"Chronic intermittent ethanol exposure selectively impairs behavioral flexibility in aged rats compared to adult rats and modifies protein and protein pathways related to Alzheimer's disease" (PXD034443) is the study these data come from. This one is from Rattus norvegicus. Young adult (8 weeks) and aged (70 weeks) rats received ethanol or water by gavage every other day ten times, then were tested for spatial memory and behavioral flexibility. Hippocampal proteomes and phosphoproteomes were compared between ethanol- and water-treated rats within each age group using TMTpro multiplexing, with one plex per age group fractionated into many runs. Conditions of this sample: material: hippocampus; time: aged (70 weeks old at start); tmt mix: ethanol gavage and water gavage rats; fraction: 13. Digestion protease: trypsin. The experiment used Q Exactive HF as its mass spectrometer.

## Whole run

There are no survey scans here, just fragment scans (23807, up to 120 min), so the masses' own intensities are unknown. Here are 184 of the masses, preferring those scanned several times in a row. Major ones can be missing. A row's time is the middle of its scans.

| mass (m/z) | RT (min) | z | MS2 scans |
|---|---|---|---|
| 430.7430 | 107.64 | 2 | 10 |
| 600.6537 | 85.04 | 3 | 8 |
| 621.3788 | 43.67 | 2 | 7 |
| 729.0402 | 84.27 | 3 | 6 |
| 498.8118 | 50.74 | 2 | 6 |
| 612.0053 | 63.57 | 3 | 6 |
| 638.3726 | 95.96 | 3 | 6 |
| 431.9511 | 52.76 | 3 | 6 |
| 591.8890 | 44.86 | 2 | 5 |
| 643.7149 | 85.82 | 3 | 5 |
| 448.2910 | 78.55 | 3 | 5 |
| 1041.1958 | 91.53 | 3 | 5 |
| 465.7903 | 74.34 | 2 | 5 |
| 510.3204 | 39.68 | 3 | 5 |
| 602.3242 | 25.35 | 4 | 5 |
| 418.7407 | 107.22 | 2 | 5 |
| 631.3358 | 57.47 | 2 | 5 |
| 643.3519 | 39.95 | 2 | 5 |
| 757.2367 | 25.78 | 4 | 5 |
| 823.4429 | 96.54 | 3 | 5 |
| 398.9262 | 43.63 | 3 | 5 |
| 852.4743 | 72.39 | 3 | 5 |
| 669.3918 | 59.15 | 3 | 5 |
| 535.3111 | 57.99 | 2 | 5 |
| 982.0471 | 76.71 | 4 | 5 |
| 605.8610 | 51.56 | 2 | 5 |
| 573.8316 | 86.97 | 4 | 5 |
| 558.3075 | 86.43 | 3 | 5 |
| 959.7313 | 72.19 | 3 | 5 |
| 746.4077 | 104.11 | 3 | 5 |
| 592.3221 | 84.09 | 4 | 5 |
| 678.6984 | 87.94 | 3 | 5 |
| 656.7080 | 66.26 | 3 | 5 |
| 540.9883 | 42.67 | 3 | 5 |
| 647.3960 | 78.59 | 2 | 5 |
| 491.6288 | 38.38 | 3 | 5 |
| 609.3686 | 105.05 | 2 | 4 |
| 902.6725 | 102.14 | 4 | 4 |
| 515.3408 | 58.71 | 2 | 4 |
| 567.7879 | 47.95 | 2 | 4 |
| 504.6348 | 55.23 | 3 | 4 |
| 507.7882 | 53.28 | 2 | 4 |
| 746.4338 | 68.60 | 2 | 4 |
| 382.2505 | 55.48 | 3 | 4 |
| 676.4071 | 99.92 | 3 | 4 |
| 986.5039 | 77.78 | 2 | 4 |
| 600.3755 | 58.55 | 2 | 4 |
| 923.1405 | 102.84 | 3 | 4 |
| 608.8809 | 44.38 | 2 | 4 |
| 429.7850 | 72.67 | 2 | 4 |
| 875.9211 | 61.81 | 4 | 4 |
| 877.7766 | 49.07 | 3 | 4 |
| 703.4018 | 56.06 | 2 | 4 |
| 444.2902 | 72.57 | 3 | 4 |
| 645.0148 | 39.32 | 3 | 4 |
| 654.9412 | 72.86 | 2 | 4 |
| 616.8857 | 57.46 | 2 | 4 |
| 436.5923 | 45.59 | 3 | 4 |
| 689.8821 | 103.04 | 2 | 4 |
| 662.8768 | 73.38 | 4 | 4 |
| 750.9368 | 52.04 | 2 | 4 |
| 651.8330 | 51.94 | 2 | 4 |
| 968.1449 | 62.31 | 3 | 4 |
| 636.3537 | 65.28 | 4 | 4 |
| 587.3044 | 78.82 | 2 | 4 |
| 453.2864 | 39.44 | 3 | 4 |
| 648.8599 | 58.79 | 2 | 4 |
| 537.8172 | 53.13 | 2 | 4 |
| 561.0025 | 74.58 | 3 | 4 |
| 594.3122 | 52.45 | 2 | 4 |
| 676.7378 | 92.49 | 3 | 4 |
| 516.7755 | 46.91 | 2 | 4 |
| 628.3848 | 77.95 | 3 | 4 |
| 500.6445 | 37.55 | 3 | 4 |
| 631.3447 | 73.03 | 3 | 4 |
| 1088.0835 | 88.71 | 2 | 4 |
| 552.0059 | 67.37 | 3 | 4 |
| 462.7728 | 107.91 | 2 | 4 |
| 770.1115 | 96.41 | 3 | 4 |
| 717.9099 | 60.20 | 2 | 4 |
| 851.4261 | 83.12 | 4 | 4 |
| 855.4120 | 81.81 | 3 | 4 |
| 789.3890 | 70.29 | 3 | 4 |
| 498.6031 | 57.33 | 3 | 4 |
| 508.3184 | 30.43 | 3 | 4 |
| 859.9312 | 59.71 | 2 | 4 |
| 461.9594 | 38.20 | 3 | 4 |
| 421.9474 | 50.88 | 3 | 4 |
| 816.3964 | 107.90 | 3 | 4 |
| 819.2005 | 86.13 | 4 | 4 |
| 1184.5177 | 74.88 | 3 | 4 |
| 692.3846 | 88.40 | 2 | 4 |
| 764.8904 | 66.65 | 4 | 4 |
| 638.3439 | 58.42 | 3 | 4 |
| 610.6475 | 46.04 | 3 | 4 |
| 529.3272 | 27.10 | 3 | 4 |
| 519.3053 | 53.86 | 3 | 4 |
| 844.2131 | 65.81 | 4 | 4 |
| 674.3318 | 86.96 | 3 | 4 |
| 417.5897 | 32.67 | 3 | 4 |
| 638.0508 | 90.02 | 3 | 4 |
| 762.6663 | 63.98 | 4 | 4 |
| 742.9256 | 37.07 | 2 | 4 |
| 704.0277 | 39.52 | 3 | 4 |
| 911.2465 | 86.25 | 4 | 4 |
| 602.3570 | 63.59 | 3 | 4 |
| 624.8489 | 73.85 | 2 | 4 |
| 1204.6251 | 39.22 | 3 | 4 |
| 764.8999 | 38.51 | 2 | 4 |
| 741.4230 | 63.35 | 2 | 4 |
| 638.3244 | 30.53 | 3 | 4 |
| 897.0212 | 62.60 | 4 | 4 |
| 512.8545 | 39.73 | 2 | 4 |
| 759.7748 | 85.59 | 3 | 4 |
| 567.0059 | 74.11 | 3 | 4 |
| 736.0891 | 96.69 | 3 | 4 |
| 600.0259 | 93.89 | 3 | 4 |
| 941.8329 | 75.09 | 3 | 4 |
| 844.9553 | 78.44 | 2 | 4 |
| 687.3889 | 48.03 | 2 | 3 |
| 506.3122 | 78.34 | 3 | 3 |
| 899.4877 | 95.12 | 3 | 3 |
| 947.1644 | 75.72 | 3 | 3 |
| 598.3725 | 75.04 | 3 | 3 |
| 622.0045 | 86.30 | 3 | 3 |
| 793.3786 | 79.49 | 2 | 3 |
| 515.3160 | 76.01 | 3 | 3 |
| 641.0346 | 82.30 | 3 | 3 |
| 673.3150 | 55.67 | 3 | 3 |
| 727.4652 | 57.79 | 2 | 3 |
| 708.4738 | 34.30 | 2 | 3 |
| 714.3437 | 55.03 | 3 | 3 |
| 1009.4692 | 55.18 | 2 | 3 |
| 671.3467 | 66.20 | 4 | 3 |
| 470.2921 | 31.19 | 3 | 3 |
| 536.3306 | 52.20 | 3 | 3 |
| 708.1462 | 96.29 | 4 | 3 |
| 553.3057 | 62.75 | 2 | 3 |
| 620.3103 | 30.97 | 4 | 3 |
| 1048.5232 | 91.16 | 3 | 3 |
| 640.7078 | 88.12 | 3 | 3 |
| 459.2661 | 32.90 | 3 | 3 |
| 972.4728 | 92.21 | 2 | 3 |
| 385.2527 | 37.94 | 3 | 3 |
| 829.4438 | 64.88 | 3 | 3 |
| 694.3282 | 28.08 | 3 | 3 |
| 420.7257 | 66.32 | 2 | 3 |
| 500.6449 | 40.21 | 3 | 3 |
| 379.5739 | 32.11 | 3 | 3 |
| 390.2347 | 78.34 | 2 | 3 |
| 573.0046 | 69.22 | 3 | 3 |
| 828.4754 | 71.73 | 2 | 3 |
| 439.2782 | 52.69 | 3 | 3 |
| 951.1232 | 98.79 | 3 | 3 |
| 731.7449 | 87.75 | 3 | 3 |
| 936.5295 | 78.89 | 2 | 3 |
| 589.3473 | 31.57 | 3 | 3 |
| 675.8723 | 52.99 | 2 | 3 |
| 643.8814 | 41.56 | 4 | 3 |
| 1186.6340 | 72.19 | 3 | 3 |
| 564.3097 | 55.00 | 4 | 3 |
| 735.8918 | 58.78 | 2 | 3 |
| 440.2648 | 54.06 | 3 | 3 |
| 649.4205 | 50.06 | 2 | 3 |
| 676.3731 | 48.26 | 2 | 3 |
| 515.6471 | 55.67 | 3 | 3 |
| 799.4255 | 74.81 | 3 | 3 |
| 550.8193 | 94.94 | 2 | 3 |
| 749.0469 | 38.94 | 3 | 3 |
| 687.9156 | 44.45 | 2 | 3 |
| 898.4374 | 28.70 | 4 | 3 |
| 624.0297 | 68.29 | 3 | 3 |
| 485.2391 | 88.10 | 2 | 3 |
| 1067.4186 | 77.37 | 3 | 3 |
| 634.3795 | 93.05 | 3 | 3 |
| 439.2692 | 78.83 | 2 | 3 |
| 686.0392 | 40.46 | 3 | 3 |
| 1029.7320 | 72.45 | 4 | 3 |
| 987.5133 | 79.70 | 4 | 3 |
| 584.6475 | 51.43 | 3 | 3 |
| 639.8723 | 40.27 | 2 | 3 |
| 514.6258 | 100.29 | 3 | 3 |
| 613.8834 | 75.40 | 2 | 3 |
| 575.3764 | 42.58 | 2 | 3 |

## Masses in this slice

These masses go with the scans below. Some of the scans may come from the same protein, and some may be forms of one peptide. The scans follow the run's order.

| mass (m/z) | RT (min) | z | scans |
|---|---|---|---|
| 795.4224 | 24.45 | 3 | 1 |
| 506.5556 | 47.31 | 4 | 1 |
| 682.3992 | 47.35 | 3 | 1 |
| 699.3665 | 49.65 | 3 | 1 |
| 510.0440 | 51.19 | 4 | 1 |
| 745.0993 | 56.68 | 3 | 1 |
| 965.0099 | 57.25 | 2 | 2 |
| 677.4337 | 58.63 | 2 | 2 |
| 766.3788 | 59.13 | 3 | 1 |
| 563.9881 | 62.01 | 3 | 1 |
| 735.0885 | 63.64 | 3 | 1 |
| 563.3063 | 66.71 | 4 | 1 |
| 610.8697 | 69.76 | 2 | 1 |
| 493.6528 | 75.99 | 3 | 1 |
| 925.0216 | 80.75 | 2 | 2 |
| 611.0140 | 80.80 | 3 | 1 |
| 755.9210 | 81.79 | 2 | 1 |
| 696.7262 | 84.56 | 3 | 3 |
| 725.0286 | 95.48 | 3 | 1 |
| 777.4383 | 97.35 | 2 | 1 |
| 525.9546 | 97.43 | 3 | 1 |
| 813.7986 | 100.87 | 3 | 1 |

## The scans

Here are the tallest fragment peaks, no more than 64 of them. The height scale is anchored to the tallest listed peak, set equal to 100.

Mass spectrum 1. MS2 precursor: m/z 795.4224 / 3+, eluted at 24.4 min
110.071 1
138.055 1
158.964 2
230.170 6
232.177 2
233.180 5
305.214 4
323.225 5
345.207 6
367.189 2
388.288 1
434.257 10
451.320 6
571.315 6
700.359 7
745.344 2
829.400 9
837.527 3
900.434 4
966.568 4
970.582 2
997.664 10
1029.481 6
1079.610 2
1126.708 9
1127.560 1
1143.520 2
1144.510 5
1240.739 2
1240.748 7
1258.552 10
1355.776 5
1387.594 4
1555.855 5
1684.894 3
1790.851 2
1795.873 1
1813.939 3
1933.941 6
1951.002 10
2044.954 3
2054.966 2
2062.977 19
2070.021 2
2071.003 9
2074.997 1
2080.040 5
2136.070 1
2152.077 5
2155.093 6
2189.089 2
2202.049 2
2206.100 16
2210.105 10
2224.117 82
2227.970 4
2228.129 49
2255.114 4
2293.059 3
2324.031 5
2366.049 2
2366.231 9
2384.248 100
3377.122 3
Fragment matches: 451.320 [y1], 997.664 [y4], 1126.708 [y5], 1240.748 [y6], 1355.776 [y7], 1555.855 [y9], 1684.894 [y10], 1813.939 [y11], 1951.002 [y12], 434.257 [b1], 571.315 [b2], 700.359 [b3], 829.400 [b4], 900.434 [b5], 1029.481 [b6], 1144.510 [b7], 1258.552 [b8], 1387.594 [b9], 1933.941 [b12], 2384.248 [parent], 110.071 [imm H], 305.214 [whole tag]
Best hit: [TMTpro]-EHEEAEN[Deamidated]NEGGK[TMTpro]K[TMTpro], high, 90%; [TMTpro]-EHEEAENN[Deamidated]EGGK[TMTpro]K[TMTpro], very low, 5%

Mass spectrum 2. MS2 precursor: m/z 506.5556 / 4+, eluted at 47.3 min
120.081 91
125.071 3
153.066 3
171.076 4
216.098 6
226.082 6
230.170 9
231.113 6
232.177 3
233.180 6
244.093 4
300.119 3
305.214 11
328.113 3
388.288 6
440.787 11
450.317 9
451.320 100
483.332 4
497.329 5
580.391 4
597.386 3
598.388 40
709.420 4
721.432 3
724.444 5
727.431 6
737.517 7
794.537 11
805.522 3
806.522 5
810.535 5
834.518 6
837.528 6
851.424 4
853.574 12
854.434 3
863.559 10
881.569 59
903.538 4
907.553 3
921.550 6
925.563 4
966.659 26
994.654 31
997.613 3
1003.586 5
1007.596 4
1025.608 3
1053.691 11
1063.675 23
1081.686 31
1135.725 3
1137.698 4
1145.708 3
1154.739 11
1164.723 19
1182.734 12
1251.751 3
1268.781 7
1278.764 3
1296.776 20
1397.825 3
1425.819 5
Fragment matches: 451.320 [y1], 598.388 [y2], 727.431 [y3], 737.517 [b1], 794.537 [b2], 881.569 [b3], 994.654 [b4], 1081.686 [b5], 1182.734 [b6], 1296.776 [b7], 1425.819 [b8], 709.420 [y3-H2O], 863.559 [b3-H2O], 1063.675 [b5-H2O], 1164.723 [b6-H2O], 1278.764 [b7-H2O], 853.574 [a3], 966.659 [a4], 1053.691 [a5], 1154.739 [a6], 1268.781 [a7], 1397.825 [a8], 216.098 [internal TN], 226.082 [internal NE-H2O], 244.093 [internal NE], 120.081 [imm F], 305.214 [whole tag]
Best hit: [TMTpro]-K[TMTpro]GSLSTNEFK[TMTpro], very high, 99%

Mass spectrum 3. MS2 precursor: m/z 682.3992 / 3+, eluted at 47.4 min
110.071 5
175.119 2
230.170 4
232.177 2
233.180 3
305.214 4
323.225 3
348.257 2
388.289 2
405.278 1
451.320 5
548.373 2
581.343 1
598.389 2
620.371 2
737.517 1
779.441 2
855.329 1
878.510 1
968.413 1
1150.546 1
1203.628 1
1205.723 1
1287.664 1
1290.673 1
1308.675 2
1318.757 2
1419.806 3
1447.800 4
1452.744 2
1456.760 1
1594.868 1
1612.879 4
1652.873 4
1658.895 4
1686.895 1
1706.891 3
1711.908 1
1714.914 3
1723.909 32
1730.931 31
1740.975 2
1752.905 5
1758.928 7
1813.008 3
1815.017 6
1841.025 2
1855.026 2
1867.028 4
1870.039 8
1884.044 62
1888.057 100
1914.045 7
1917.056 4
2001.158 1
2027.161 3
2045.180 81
Fragment matches: 451.320 [y1], 598.389 [y2], 1308.675 [y9], 737.517 [b1], 1447.800 [b8], 1594.868 [b9], 1290.673 [y9-H2O], 1419.806 [a8], 2045.180 [parent], 305.214 [whole tag]
Best hit: [TMTpro]-K[TMTpro]GSLSTNEFK[TMTpro] + a sodium ion in place of a proton (+21.982 Da) (site open), very low, 30%; none of these, moderate, 70%

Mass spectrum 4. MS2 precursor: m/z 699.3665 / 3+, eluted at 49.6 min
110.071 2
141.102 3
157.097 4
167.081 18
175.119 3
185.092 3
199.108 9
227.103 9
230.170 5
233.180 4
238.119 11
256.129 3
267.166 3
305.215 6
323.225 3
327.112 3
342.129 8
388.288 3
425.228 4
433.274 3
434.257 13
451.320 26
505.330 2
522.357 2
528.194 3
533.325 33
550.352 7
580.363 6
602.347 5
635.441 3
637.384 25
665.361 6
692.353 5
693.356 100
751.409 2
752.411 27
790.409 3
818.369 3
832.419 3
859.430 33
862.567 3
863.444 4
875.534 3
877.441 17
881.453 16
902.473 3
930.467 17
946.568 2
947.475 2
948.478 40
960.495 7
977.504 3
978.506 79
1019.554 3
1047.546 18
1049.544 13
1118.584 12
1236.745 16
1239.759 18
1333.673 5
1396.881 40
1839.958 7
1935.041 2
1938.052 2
Fragment matches: 451.320 [y1], 580.363 [y2], 637.384 [y3], 752.411 [y4], 881.453 [y5], 978.506 [y6], 1049.544 [y7], 434.257 [b1], 533.325 [b2], 693.356 [b3], 790.409 [b4], 877.441 [b5], 948.478 [b6], 1047.546 [b7], 1118.584 [b8], 863.444 [y5-H2O], 960.495 [y6-H2O], 859.430 [b5-H2O], 930.467 [b6-H2O], 505.330 [a2], 665.361 [a3], 1019.554 [a7], 157.097 [internal PS-CO], 167.081 [internal PS-H2O], 185.092 [internal PS], 199.108 [internal PE-CO], 227.103 [internal PE], 238.119 [internal PSA-H2O], 256.129 [internal PSA], 342.129 [internal PED], 528.194 [internal PEDGE], 305.215 [whole tag]
Best hit: [TMTpro]-EVC[Carbamidomethyl]PSAVAPEDGEK[TMTpro], very high, 99%

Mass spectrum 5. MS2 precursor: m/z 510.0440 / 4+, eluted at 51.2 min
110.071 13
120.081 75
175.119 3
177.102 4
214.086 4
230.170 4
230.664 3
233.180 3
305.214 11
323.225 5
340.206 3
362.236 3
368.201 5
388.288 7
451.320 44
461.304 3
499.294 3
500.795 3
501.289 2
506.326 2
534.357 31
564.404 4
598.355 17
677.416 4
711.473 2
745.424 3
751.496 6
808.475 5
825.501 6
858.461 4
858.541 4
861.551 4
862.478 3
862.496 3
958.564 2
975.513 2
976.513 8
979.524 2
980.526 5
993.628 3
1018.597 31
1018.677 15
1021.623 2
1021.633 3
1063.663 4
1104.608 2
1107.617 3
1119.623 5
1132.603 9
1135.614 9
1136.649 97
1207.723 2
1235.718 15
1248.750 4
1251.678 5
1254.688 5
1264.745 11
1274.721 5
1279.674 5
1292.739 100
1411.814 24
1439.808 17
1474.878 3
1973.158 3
Fragment matches: 451.320 [y1], 598.355 [y2], 745.424 [y3], 362.236 [b1], 499.294 [b2], 825.501 [b5], 1021.623 [b7], 1136.649 [b8], 1235.718 [b9], 1292.739 [b10], 1439.808 [b11], 534.357 [y2-CH4SO], 1474.878 [y11-CH4SO], 808.475 [b5-NH3], 1119.623 [b8-NH3], 1274.721 [b10-H2O], 993.628 [a7], 1207.723 [a9], 1264.745 [a10], 1411.814 [a11], 110.071 [imm H], 120.081 [imm F], 305.214 [whole tag]
Best hit: [TMTpro]-GHGLRPVDVGFM[Oxidation]K[TMTpro], very high, 99%

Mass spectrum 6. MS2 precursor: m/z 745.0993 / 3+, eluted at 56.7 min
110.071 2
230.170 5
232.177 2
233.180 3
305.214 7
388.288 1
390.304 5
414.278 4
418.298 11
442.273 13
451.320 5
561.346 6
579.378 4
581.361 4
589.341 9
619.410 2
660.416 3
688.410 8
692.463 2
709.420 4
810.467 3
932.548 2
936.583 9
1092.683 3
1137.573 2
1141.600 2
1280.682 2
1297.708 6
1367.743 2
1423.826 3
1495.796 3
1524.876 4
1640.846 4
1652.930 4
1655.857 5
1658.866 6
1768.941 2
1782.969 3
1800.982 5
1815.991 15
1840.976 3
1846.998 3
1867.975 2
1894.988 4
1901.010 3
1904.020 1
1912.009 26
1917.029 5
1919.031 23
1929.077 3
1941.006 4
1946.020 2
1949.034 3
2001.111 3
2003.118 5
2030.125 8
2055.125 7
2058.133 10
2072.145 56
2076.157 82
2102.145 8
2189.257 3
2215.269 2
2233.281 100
Fragment matches: 451.320 [y1], 579.378 [y2], 692.463 [y3], 936.583 [y5], 1092.683 [y6], 1423.826 [y9], 1524.876 [y10], 1652.930 [y11], 1815.991 [y12], 418.298 [b1], 581.361 [b2], 709.420 [b3], 810.467 [b4], 1141.600 [b7], 1297.708 [b8], 1782.969 [b12], 1280.682 [b8-NH3], 390.304 [a1], 2233.281 [parent], 305.214 [whole tag]
Best hit: [TMTpro]-IYQTTTERPFIQK[TMTpro], very high, 99%

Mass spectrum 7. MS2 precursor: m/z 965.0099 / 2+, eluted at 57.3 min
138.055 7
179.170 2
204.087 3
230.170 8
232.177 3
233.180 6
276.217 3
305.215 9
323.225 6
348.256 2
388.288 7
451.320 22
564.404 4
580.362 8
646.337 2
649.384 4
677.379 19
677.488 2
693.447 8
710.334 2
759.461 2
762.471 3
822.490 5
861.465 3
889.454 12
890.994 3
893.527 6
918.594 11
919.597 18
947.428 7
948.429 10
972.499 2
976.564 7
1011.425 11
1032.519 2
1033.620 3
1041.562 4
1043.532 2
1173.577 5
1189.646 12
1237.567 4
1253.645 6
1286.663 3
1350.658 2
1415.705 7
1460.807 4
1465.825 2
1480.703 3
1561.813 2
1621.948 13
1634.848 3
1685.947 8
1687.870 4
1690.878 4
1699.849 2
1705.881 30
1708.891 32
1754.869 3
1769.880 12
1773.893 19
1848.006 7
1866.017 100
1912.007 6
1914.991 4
Fragment matches: 451.320 [y1], 564.404 [y2], 677.488 [y3], 918.594 [y6], 1033.620 [y7], 710.334 [b3], 1011.425 [b6], 646.337 [b3-CH4SO], 947.428 [b6-CH4SO], 305.215 [whole tag]
Best hit: [TMTpro]-M[Oxidation]EEGEDPGSLIK[TMTpro], high, 85%; none of these, very low, 15%

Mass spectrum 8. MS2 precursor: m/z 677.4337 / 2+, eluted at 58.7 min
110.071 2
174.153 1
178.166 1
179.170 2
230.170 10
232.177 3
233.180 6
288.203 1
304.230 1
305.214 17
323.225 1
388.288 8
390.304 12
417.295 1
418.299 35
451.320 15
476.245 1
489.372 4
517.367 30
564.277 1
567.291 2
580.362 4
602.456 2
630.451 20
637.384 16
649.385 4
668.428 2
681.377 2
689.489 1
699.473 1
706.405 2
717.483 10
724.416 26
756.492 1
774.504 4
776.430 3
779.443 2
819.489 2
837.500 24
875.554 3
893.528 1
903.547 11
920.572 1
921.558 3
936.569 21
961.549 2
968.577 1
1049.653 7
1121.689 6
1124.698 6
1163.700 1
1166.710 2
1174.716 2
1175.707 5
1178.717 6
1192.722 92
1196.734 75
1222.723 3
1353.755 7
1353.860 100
Fragment matches: 451.320 [y1], 580.362 [y2], 637.384 [y3], 724.416 [y4], 837.500 [y5], 936.569 [y6], 418.299 [b1], 517.367 [b2], 630.451 [b3], 717.483 [b4], 774.504 [b5], 903.547 [b6], 706.405 [y4-H2O], 819.489 [y5-H2O], 699.473 [b4-H2O], 756.492 [b5-H2O], 390.304 [a1], 489.372 [a2], 602.456 [a3], 689.489 [a4], 875.554 [a6], 668.428 [parent-H2O++], 1353.860 [parent], 305.214 [whole tag]
Best hit: [TMTpro]-LVLSGEK[TMTpro], very high, 99%

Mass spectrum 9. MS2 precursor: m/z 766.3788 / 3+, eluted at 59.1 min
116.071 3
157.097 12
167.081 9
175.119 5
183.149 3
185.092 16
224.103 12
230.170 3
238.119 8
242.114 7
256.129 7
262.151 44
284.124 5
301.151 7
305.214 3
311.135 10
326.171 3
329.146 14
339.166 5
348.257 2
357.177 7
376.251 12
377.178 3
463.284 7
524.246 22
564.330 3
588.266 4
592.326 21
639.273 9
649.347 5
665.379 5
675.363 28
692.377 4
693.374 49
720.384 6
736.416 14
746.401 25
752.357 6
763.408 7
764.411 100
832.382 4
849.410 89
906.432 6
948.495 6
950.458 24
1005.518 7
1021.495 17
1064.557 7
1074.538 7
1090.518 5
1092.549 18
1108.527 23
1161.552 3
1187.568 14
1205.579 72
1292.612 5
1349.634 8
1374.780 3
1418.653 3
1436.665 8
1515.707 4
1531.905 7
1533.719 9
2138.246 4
Fragment matches: 175.119 [y1], 262.151 [y2], 377.178 [y3], 524.246 [y4], 639.273 [y5], 752.357 [y6], 849.410 [y7], 950.458 [y8], 1021.495 [y9], 1108.527 [y10], 1205.579 [y11], 1292.612 [y12], 1349.634 [y13], 1436.665 [y14], 1533.719 [y15], 376.251 [b1], 463.284 [b2], 592.326 [b3], 693.374 [b4], 764.411 [b5], 948.495 [b7], 1005.518 [b8], 1092.549 [b9], 311.135 [y5-H2O++], 832.382 [y7-NH3], 1090.518 [y10-H2O], 1187.568 [y11-H2O], 1418.653 [y14-H2O], 1515.707 [y15-H2O], 675.363 [b4-H2O], 746.401 [b5-H2O], 1074.538 [b9-H2O], 348.257 [a1], 564.330 [a3], 665.379 [a4], 736.416 [a5], 1064.557 [a9], 157.097 [internal PS-CO], 167.081 [internal PS-H2O], 185.092 [internal PS], 224.103 [internal PSG-H2O], 238.119 [internal APS-H2O], 242.114 [internal PSG], 256.129 [internal APS], 326.171 [internal PLD], 329.146 [internal PSGS], 357.177 [internal TAPS], 588.266 [internal PLDFD], 305.214 [whole tag]
Best hit: [TMTpro]-ASETAPSGSPSATPLDFDSR, very high, 99%

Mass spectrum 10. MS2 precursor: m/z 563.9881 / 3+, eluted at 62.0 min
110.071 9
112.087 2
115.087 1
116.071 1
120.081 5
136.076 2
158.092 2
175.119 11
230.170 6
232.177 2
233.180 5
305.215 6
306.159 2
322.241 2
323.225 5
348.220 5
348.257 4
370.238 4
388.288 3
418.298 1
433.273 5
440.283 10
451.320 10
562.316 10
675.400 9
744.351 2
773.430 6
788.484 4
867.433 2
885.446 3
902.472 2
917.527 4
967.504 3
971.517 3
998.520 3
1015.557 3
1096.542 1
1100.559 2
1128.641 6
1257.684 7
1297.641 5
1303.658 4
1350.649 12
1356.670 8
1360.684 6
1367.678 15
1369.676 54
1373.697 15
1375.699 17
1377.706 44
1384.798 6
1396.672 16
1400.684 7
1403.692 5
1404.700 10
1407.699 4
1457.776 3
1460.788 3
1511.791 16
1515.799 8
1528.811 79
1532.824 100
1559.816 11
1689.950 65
Fragment matches: nothing assigned
Best hit: unassigned

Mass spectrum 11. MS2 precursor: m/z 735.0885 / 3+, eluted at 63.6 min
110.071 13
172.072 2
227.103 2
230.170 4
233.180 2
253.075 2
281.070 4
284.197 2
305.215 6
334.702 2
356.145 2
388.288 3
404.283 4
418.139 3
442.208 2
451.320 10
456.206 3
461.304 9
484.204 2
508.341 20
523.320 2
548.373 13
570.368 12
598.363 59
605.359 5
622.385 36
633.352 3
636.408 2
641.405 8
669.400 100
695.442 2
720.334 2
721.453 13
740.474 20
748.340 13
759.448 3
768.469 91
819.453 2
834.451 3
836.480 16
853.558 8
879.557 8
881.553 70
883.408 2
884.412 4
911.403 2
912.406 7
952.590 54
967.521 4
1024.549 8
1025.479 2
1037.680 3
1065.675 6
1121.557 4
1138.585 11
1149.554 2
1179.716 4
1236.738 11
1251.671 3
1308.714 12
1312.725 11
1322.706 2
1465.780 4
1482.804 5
Fragment matches: 451.320 [y1], 508.341 [y2], 622.385 [y3], 721.453 [y4], 836.480 [y5], 967.521 [y6], 1024.549 [y7], 1138.585 [y8], 1251.671 [y9], 1322.706 [y10], 404.283 [b1], 461.304 [b2], 598.363 [b3], 669.400 [b4], 768.469 [b5], 881.553 [b6], 952.590 [b7], 1065.675 [b8], 1179.716 [b9], 1236.738 [b10], 1482.804 [b12], 605.359 [y3-NH3], 819.453 [y5-NH3], 1121.557 [y8-NH3], 1465.780 [b12-NH3], 570.368 [a3], 641.405 [a4], 740.474 [a5], 853.558 [a6], 1037.680 [a8], 172.072 [internal NG], 284.197 [internal AVL], 418.139 [internal NGMD], 110.071 [imm H], 305.215 [whole tag]
Best hit: [TMTpro]-VGHAVLAINGMDVNGK[TMTpro], very high, 99%

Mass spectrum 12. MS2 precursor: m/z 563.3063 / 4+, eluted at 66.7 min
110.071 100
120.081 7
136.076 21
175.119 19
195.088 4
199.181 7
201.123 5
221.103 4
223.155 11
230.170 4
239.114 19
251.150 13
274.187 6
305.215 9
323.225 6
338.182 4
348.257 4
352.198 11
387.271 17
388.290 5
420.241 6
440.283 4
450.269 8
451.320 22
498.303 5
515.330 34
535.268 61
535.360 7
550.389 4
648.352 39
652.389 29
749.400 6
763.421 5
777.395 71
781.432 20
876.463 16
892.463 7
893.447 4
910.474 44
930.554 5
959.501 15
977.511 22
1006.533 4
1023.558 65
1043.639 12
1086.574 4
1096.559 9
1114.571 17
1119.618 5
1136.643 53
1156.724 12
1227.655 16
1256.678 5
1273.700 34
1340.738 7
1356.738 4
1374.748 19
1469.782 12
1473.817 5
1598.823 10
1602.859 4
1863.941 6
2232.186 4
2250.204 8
Fragment matches: 175.119 [y1], 274.187 [y2], 387.271 [y3], 515.330 [y4], 652.389 [y5], 781.432 [y6], 910.474 [y7], 1023.558 [y8], 1136.643 [y9], 1273.700 [y10], 1374.748 [y11], 1473.817 [y12], 1602.859 [y13], 420.241 [b1], 535.268 [b2], 648.352 [b3], 777.395 [b4], 876.463 [b5], 977.511 [b6], 1114.571 [b7], 1227.655 [b8], 1340.738 [b9], 1469.782 [b10], 1598.823 [b11], 1863.941 [b13], 498.303 [y4-NH3], 763.421 [y6-H2O], 892.463 [y7-H2O], 893.447 [y7-NH3], 1006.533 [y8-NH3], 1119.618 [y9-NH3], 1256.678 [y10-NH3], 1356.738 [y11-H2O], 959.501 [b6-H2O], 1096.559 [b7-H2O], 749.400 [a4], 1086.574 [a7], 2250.204 [parent], 201.123 [internal VT], 221.103 [internal TH-H2O], 223.155 [internal HL-CO], 239.114 [internal TH], 251.150 [internal HL], 338.182 [internal VTH], 352.198 [internal THL], 110.071 [imm H], 305.215 [whole tag]
Best hit: [TMTpro]-DDLEVTHLIEEHQLVR, very high, 99%

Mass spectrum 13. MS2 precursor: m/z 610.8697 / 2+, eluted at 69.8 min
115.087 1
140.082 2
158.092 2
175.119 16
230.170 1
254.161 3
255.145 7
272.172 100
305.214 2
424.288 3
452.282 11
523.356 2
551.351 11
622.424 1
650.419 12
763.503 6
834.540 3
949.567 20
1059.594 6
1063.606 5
Fragment matches: 175.119 [y1], 272.172 [y2], 452.282 [b1], 551.351 [b2], 650.419 [b3], 763.503 [b4], 834.540 [b5], 949.567 [b6], 158.092 [y1-NH3], 254.161 [y2-H2O], 255.145 [y2-NH3], 424.288 [a1], 523.356 [a2], 622.424 [a3], 305.214 [whole tag]
Best hit: [TMTpro]-FVVLADPR, very high, 99%

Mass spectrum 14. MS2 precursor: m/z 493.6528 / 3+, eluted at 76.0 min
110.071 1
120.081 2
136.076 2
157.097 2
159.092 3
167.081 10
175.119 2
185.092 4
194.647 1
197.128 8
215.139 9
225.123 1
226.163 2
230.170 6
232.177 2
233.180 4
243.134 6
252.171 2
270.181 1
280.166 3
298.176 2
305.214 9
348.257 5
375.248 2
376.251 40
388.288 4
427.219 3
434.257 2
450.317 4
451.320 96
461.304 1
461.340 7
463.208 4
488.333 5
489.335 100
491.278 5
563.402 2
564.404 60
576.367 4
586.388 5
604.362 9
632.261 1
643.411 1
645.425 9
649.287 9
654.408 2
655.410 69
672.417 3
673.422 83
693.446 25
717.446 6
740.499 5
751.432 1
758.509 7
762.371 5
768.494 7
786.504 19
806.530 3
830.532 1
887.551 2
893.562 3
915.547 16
Fragment matches: 451.320 [y1], 226.163 [y1++], 564.404 [y2], 693.446 [y3], 806.530 [y4], 893.562 [y5], 376.251 [b1], 489.335 [b2], 586.388 [b3], 673.422 [b4], 786.504 [b5], 915.547 [b6], 655.410 [b4-H2O], 768.494 [b5-H2O], 348.257 [a1], 461.340 [a2], 645.425 [a4], 758.509 [a5], 887.551 [a6], 157.097 [internal PS-CO], 167.081 [internal PS-H2O], 185.092 [internal PS], 215.139 [internal LE-CO], 225.123 [internal LE-H2O], 243.134 [internal LE], 280.166 [internal LPS-H2O], 298.176 [internal LPS], 427.219 [internal PSLE], 305.214 [whole tag]
Best hit: [TMTpro]-ALPSLELK[TMTpro], very high, 99%

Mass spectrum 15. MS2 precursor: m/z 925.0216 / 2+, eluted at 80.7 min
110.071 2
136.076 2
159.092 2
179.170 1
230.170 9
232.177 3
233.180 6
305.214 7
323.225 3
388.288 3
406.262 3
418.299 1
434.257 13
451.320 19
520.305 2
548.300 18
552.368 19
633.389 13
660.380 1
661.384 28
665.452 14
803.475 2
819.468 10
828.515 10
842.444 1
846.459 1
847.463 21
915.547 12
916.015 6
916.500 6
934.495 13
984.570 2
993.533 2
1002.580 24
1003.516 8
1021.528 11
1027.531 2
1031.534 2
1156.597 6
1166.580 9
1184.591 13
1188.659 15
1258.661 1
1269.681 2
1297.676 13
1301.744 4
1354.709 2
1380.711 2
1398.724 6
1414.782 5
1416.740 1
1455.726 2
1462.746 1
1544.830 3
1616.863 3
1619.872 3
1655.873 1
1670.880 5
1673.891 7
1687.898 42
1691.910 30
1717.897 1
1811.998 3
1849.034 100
Fragment matches: 451.320 [y1], 552.368 [y2], 665.452 [y3], 828.515 [y4], 915.547 [y5], 1002.580 [y6], 1188.659 [y7], 1301.744 [y8], 434.257 [b1], 548.300 [b2], 661.384 [b3], 847.463 [b4], 934.495 [b5], 1021.528 [b6], 1184.591 [b7], 1297.676 [b8], 1398.724 [b9], 984.570 [y6-H2O], 1003.516 [b6-H2O], 1166.580 [b7-H2O], 1380.711 [b9-H2O], 406.262 [a1], 520.305 [a2], 633.389 [a3], 819.468 [a4], 993.533 [a6], 1156.597 [a7], 1269.681 [a8], 916.015 [parent-H2O++], 916.500 [parent-NH3++], 1849.034 [parent], 136.076 [imm Y], 159.092 [imm W], 305.214 [whole tag]
Best hit: [TMTpro]-ENLWSSYLTK[TMTpro], very high, 99%

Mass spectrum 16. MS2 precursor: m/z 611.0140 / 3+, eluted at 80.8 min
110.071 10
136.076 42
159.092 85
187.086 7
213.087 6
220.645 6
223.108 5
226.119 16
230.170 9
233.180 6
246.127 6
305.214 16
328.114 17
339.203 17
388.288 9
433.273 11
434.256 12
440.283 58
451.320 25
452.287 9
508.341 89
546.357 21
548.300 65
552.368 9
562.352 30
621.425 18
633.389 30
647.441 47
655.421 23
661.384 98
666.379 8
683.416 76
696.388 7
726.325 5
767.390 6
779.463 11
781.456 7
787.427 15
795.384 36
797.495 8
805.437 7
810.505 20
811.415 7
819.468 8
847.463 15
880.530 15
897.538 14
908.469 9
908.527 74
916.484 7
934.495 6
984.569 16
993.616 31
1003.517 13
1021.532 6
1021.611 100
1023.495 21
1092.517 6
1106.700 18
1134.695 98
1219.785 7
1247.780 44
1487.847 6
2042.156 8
Relative to scan 15, this peptide measures about 18.01 Da lighter. Recurring here: scan 15's b1, b2, b3, b4, b5, b6 and y1. Moved by the same mass: that scan's y3 to 647.441, y4 to 810.505, y5 to 897.538, y6 to 984.569.
Fragment matches: 451.320 [y1], 647.441 [y3], 810.505 [y4], 897.538 [y5], 984.569 [y6], 434.256 [b1], 548.300 [b2], 661.384 [b3], 847.463 [b4], 934.495 [b5], 1021.532 [b6], 916.484 [b5-H2O], 1003.517 [b6-H2O], 633.389 [a3], 819.468 [a4], 136.076 [imm Y], 159.092 [imm W], 305.214 [whole tag]
Best hit: [TMTpro]-ENLWSSYLT[Dehydrated]K[TMTpro], moderate, 65%; none of these, very low, 35%

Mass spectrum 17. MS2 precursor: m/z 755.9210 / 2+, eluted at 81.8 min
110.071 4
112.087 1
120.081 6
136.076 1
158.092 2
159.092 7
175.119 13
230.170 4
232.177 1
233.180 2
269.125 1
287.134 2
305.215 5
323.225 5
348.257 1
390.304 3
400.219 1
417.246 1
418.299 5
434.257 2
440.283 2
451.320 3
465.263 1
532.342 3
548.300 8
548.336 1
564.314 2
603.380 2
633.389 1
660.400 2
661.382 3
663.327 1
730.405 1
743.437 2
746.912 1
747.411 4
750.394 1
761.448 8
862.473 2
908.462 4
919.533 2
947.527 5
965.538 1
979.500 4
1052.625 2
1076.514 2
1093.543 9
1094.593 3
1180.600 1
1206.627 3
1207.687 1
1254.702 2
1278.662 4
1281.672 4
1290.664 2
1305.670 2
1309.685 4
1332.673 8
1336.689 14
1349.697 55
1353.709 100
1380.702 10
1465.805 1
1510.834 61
Fragment matches: 175.119 [y1], 417.246 [y3], 564.314 [y4], 750.394 [y5], 908.462 [y7], 979.500 [y8], 1093.543 [y9], 418.299 [b1], 532.342 [b2], 603.380 [b3], 660.400 [b4], 761.448 [b5], 947.527 [b6], 1094.593 [b7], 1207.687 [b8], 158.092 [y1-NH3], 287.134 [y2-NH3], 400.219 [y3-NH3], 1076.514 [y9-NH3], 743.437 [b5-H2O], 390.304 [a1], 919.533 [a6], 746.912 [parent-H2O++], 747.411 [parent-NH3++], 1510.834 [parent], 112.087 [imm R-NH3], 120.081 [imm F], 159.092 [imm W], 305.215 [whole tag]
Best hit: [TMTpro]-LNAGTWFLER, very high, 99%

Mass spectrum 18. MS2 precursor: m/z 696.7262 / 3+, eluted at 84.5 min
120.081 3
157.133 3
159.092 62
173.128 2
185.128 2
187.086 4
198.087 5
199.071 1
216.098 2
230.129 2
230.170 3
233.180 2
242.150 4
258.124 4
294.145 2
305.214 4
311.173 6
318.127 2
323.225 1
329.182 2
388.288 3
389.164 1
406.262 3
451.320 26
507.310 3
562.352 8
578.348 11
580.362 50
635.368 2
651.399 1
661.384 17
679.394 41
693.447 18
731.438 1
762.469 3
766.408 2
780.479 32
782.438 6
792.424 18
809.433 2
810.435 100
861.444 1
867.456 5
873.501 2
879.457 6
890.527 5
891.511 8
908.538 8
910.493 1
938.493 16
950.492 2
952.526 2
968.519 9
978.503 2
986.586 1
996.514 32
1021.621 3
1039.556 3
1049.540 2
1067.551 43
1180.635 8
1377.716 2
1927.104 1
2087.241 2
Fragment matches: 451.320 [y1], 580.362 [y2], 693.447 [y3], 780.479 [y4], 908.538 [y5], 1021.621 [y6], 406.262 [b1], 507.310 [b2], 578.348 [b3], 679.394 [b4], 810.435 [b5], 996.514 [b6], 1067.551 [b7], 1180.635 [b8], 562.352 [y2-H2O], 762.469 [y4-H2O], 890.527 [y5-H2O], 891.511 [y5-NH3], 661.384 [b4-H2O], 792.424 [b5-H2O], 978.503 [b6-H2O], 1049.540 [b7-H2O], 1377.716 [b10-H2O], 651.399 [a4], 782.438 [a5], 968.519 [a6], 1039.556 [a7], 157.133 [internal AL-CO], 185.128 [internal AL], 198.087 [internal QS-H2O], 216.098 [internal QS], 230.129 [internal WA-CO], 242.150 [internal LQ], 258.124 [internal WA], 311.173 [internal LQS-H2O], 318.127 [internal MW], 329.182 [internal LQS], 389.164 [internal MWA], 159.092 [imm W], 305.214 [whole tag]
Best hit: [TMTpro]-TTATMWALQSIEK[TMTpro], very high, 99%

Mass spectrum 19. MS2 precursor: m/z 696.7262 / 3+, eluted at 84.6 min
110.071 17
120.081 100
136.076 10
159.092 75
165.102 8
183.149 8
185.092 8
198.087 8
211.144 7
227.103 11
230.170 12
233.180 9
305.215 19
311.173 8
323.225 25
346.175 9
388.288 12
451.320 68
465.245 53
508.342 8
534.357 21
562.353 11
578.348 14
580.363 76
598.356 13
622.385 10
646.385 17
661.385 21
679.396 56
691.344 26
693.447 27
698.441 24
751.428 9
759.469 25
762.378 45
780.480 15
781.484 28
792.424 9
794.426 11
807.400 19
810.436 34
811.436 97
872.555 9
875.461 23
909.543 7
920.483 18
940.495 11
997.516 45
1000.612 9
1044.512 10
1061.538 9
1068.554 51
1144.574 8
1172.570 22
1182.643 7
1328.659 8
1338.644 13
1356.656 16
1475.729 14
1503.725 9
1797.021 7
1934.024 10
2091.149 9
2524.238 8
Same precursor as scan 18 and at about the same time. Shared peaks include that scan's b3, b4, b5, y1, y2, y3 and y4.
Fragment matches: 451.320 [y1], 580.363 [y2], 693.447 [y3], 780.480 [y4], 578.348 [b3], 679.396 [b4], 810.436 [b5], 562.353 [y2-H2O], 661.385 [b4-H2O], 792.424 [b5-H2O], 159.092 [imm W], 305.215 [whole tag]
Best hit: [TMTpro]-TTATMWALQSIEK[TMTpro], very high, 99%

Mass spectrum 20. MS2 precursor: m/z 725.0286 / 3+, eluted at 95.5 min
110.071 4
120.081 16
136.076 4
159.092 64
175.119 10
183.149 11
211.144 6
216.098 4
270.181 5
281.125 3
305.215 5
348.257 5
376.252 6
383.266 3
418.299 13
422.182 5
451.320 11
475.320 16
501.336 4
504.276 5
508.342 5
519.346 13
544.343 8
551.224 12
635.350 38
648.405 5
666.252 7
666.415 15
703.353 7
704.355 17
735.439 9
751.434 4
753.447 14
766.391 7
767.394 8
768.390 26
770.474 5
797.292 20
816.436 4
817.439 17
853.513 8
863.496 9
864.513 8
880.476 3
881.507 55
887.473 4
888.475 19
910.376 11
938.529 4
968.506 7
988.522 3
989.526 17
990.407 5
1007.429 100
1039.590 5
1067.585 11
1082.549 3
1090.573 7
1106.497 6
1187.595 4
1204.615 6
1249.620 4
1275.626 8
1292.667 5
Fragment matches: 175.119 [y1], 422.182 [y3], 551.224 [y4], 666.252 [y5], 797.292 [y6], 910.376 [y7], 1007.429 [y8], 1106.497 [y9], 418.299 [b1], 519.346 [b2], 666.415 [b3], 753.447 [b4], 881.507 [b5], 1067.585 [b6], 990.407 [y8-NH3], 501.336 [b2-H2O], 648.405 [b3-H2O], 735.439 [b4-H2O], 863.496 [b5-H2O], 853.513 [a5], 1039.590 [a6], 183.149 [internal PL-CO], 211.144 [internal PL], 216.098 [internal SQ], 120.081 [imm F], 159.092 [imm W], 305.215 [whole tag]
Best hit: [TMTpro]-ITFSQWVPLMDESC[Carbamidomethyl]R, very high, 99%

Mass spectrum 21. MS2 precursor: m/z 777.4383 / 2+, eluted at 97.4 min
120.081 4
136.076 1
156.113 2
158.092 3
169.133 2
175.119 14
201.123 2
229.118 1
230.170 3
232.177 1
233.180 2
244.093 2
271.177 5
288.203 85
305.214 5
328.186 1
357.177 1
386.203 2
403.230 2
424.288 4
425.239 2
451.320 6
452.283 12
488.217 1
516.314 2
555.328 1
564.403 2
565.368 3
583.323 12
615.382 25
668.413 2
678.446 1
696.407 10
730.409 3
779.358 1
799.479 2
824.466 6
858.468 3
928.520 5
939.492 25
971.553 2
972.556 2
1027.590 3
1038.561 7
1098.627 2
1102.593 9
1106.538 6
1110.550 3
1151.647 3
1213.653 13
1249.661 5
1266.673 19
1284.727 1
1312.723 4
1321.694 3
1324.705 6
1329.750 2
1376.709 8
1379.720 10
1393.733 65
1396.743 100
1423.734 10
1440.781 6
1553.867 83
Fragment matches: 175.119 [y1], 288.203 [y2], 403.230 [y3], 516.314 [y4], 615.382 [y5], 730.409 [y6], 858.468 [y7], 971.553 [y8], 1102.593 [y9], 452.283 [b1], 583.323 [b2], 696.407 [b3], 824.466 [b4], 939.492 [b5], 1038.561 [b6], 1151.647 [b7], 1266.673 [b8], 158.092 [y1-NH3], 271.177 [y2-NH3], 386.203 [y3-NH3], 424.288 [a1], 555.328 [a2], 668.413 [a3], 1553.867 [parent], 201.123 [internal ID-CO], 229.118 [internal ID], 244.093 [internal QD], 328.186 [internal DVI], 357.177 [internal LQD], 488.217 [internal MLQD], 120.081 [imm F], 305.214 [whole tag], 972.556 [y8 13C]
Best hit: [TMTpro]-FMLQDVIDLR, low, 55%; [TMTpro]-FMLQDVLDLR, low, 40%

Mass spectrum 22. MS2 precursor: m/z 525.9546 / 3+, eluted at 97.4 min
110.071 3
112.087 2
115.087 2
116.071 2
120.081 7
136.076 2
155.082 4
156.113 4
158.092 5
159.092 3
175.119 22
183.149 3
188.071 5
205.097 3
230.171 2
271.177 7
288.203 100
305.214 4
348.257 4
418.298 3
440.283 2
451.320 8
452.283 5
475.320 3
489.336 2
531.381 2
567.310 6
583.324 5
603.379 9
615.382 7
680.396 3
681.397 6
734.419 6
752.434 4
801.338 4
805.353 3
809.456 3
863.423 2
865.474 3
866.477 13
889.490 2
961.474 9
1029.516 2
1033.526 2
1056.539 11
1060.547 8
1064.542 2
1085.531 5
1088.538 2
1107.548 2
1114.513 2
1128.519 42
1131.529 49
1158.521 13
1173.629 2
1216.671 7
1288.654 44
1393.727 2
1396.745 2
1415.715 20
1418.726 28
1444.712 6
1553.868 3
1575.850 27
Fragment matches: 175.119 [y1], 288.203 [y2], 615.382 [y5], 452.283 [b1], 583.324 [b2], 961.474 [b5], 1060.547 [b6], 1173.629 [b7], 1288.654 [b8], 158.092 [y1-NH3], 271.177 [y2-NH3], 863.423 [y7-NH3], 1107.548 [y9-NH3], 1575.850 [parent], 112.087 [imm R-NH3], 120.081 [imm F], 305.214 [whole tag]
Best hit: [TMTpro]-FMLQDVIDLR, carrying a sodium ion in place of a proton (+21.982 Da) at an undetermined site, low, 45%; [TMTpro]-FMLQDVLDLR with a sodium ion in place of a proton (+21.982 Da); the site is not settled, low, 45%

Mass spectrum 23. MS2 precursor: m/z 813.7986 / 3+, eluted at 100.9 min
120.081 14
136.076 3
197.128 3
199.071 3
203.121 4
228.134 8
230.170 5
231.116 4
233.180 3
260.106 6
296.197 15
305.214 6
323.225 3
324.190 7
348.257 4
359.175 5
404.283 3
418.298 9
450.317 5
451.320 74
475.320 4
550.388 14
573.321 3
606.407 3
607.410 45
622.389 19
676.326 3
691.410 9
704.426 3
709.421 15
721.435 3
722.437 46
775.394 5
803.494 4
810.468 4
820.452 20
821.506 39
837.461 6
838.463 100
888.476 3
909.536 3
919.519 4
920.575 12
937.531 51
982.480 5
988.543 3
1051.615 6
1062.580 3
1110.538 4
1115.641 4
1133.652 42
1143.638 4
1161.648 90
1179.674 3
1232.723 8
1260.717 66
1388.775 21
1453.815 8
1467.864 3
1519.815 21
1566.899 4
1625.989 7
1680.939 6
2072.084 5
Fragment matches: nothing assigned
Best hit: not identified

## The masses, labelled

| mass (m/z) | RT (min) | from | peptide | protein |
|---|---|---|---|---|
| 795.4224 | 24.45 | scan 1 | [TMTpro]-EHEEAEN[Deamidated]NEGGK[TMTpro]K[TMTpro] (site uncertain) | Slc12a5 |
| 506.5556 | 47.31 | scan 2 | [TMTpro]-K[TMTpro]GSLSTNEFK[TMTpro] | S100a13 |
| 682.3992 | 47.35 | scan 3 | [TMTpro]-K[TMTpro]GSLSTNEFK[TMTpro] plus a sodium ion in place of a proton (+21.982 Da), site not determined (only a guess) | S100a13, if the peptide is right |
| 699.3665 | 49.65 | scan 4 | [TMTpro]-EVC[Carbamidomethyl]PSAVAPEDGEK[TMTpro] | Atg5 |
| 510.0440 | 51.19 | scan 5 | [TMTpro]-GHGLRPVDVGFM[Oxidation]K[TMTpro] | Septin5 |
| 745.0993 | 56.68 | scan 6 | [TMTpro]-IYQTTTERPFIQK[TMTpro] | Atg5 |
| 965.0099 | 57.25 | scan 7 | [TMTpro]-M[Oxidation]EEGEDPGSLIK[TMTpro] | Tmem205 |
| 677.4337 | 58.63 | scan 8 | [TMTpro]-LVLSGEK[TMTpro] | Eif4g3 |
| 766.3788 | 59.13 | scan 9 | [TMTpro]-ASETAPSGSPSATPLDFDSR | Eif4g3 |
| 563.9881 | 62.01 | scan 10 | unknown | - |
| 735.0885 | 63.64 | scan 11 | [TMTpro]-VGHAVLAINGMDVNGK[TMTpro] | Trappc4 |
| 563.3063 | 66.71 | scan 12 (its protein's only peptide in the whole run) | [TMTpro]-DDLEVTHLIEEHQLVR | Ro60 (rests on one peptide) |
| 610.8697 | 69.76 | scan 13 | [TMTpro]-FVVLADPR | Trappc4 |
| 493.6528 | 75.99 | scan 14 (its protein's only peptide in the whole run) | [TMTpro]-ALPSLELK[TMTpro] | Dmac2l (rests on one peptide) |
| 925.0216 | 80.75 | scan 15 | [TMTpro]-ENLWSSYLTK[TMTpro] | Slc12a5 |
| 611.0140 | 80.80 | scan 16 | [TMTpro]-ENLWSSYLT[Dehydrated]K[TMTpro] (uncertain) | Slc12a5, if the peptide is right |
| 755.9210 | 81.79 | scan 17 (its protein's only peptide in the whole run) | [TMTpro]-LNAGTWFLER | Gdpd2 (rests on one peptide) |
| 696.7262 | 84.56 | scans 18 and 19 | [TMTpro]-TTATMWALQSIEK[TMTpro] | Tmem205 |
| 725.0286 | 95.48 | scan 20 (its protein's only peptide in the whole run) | [TMTpro]-ITFSQWVPLMDESC[Carbamidomethyl]R | Ephx2 (rests on one peptide) |
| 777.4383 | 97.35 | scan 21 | [TMTpro]-FMLQDVIDLR (I or L uncertain) | Eif4g3 |
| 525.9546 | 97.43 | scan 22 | [TMTpro]-FMLQDVIDLR and a sodium ion in place of a proton (+21.982 Da), position not fixed by the fragments (I or L uncertain) | Eif4g3 |
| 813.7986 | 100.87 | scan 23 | unknown | - |

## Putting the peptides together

- Scans 1 and 15: 2 peptides of Solute carrier family 12 member 5 (Slc12a5, Q63633). These scans cover residues 100-112 and 379-388 of its 1139 residues. Scan 16 may belong here too.
- Scans 4 and 6: 2 peptides of Autophagy protein 5 (Atg5, Q3MQ06). These scans cover residues 189-201 and 221-234 of its 275 residues.
- Scans 7, 18 and 19: 2 peptides of Transmembrane protein 205 (Tmem205, A6JNV8). These scans cover residues 1-12 and 110-122 of its 189 residues.
- Scans 8, 9, 21 and 22: 3 peptides of Eukaryotic translation initiation factor 4 gamma, 3 (Eif4g3, A0A8I6APR0). These scans cover residues 412-418, 1140-1149 and 1254-1273 of its 1734 residues.
- Scans 11 and 13: 2 peptides of Trafficking protein particle complex subunit 4 (Trappc4, Q69BT7). These scans cover residues 59-74 and 155-162 of its 219 residues.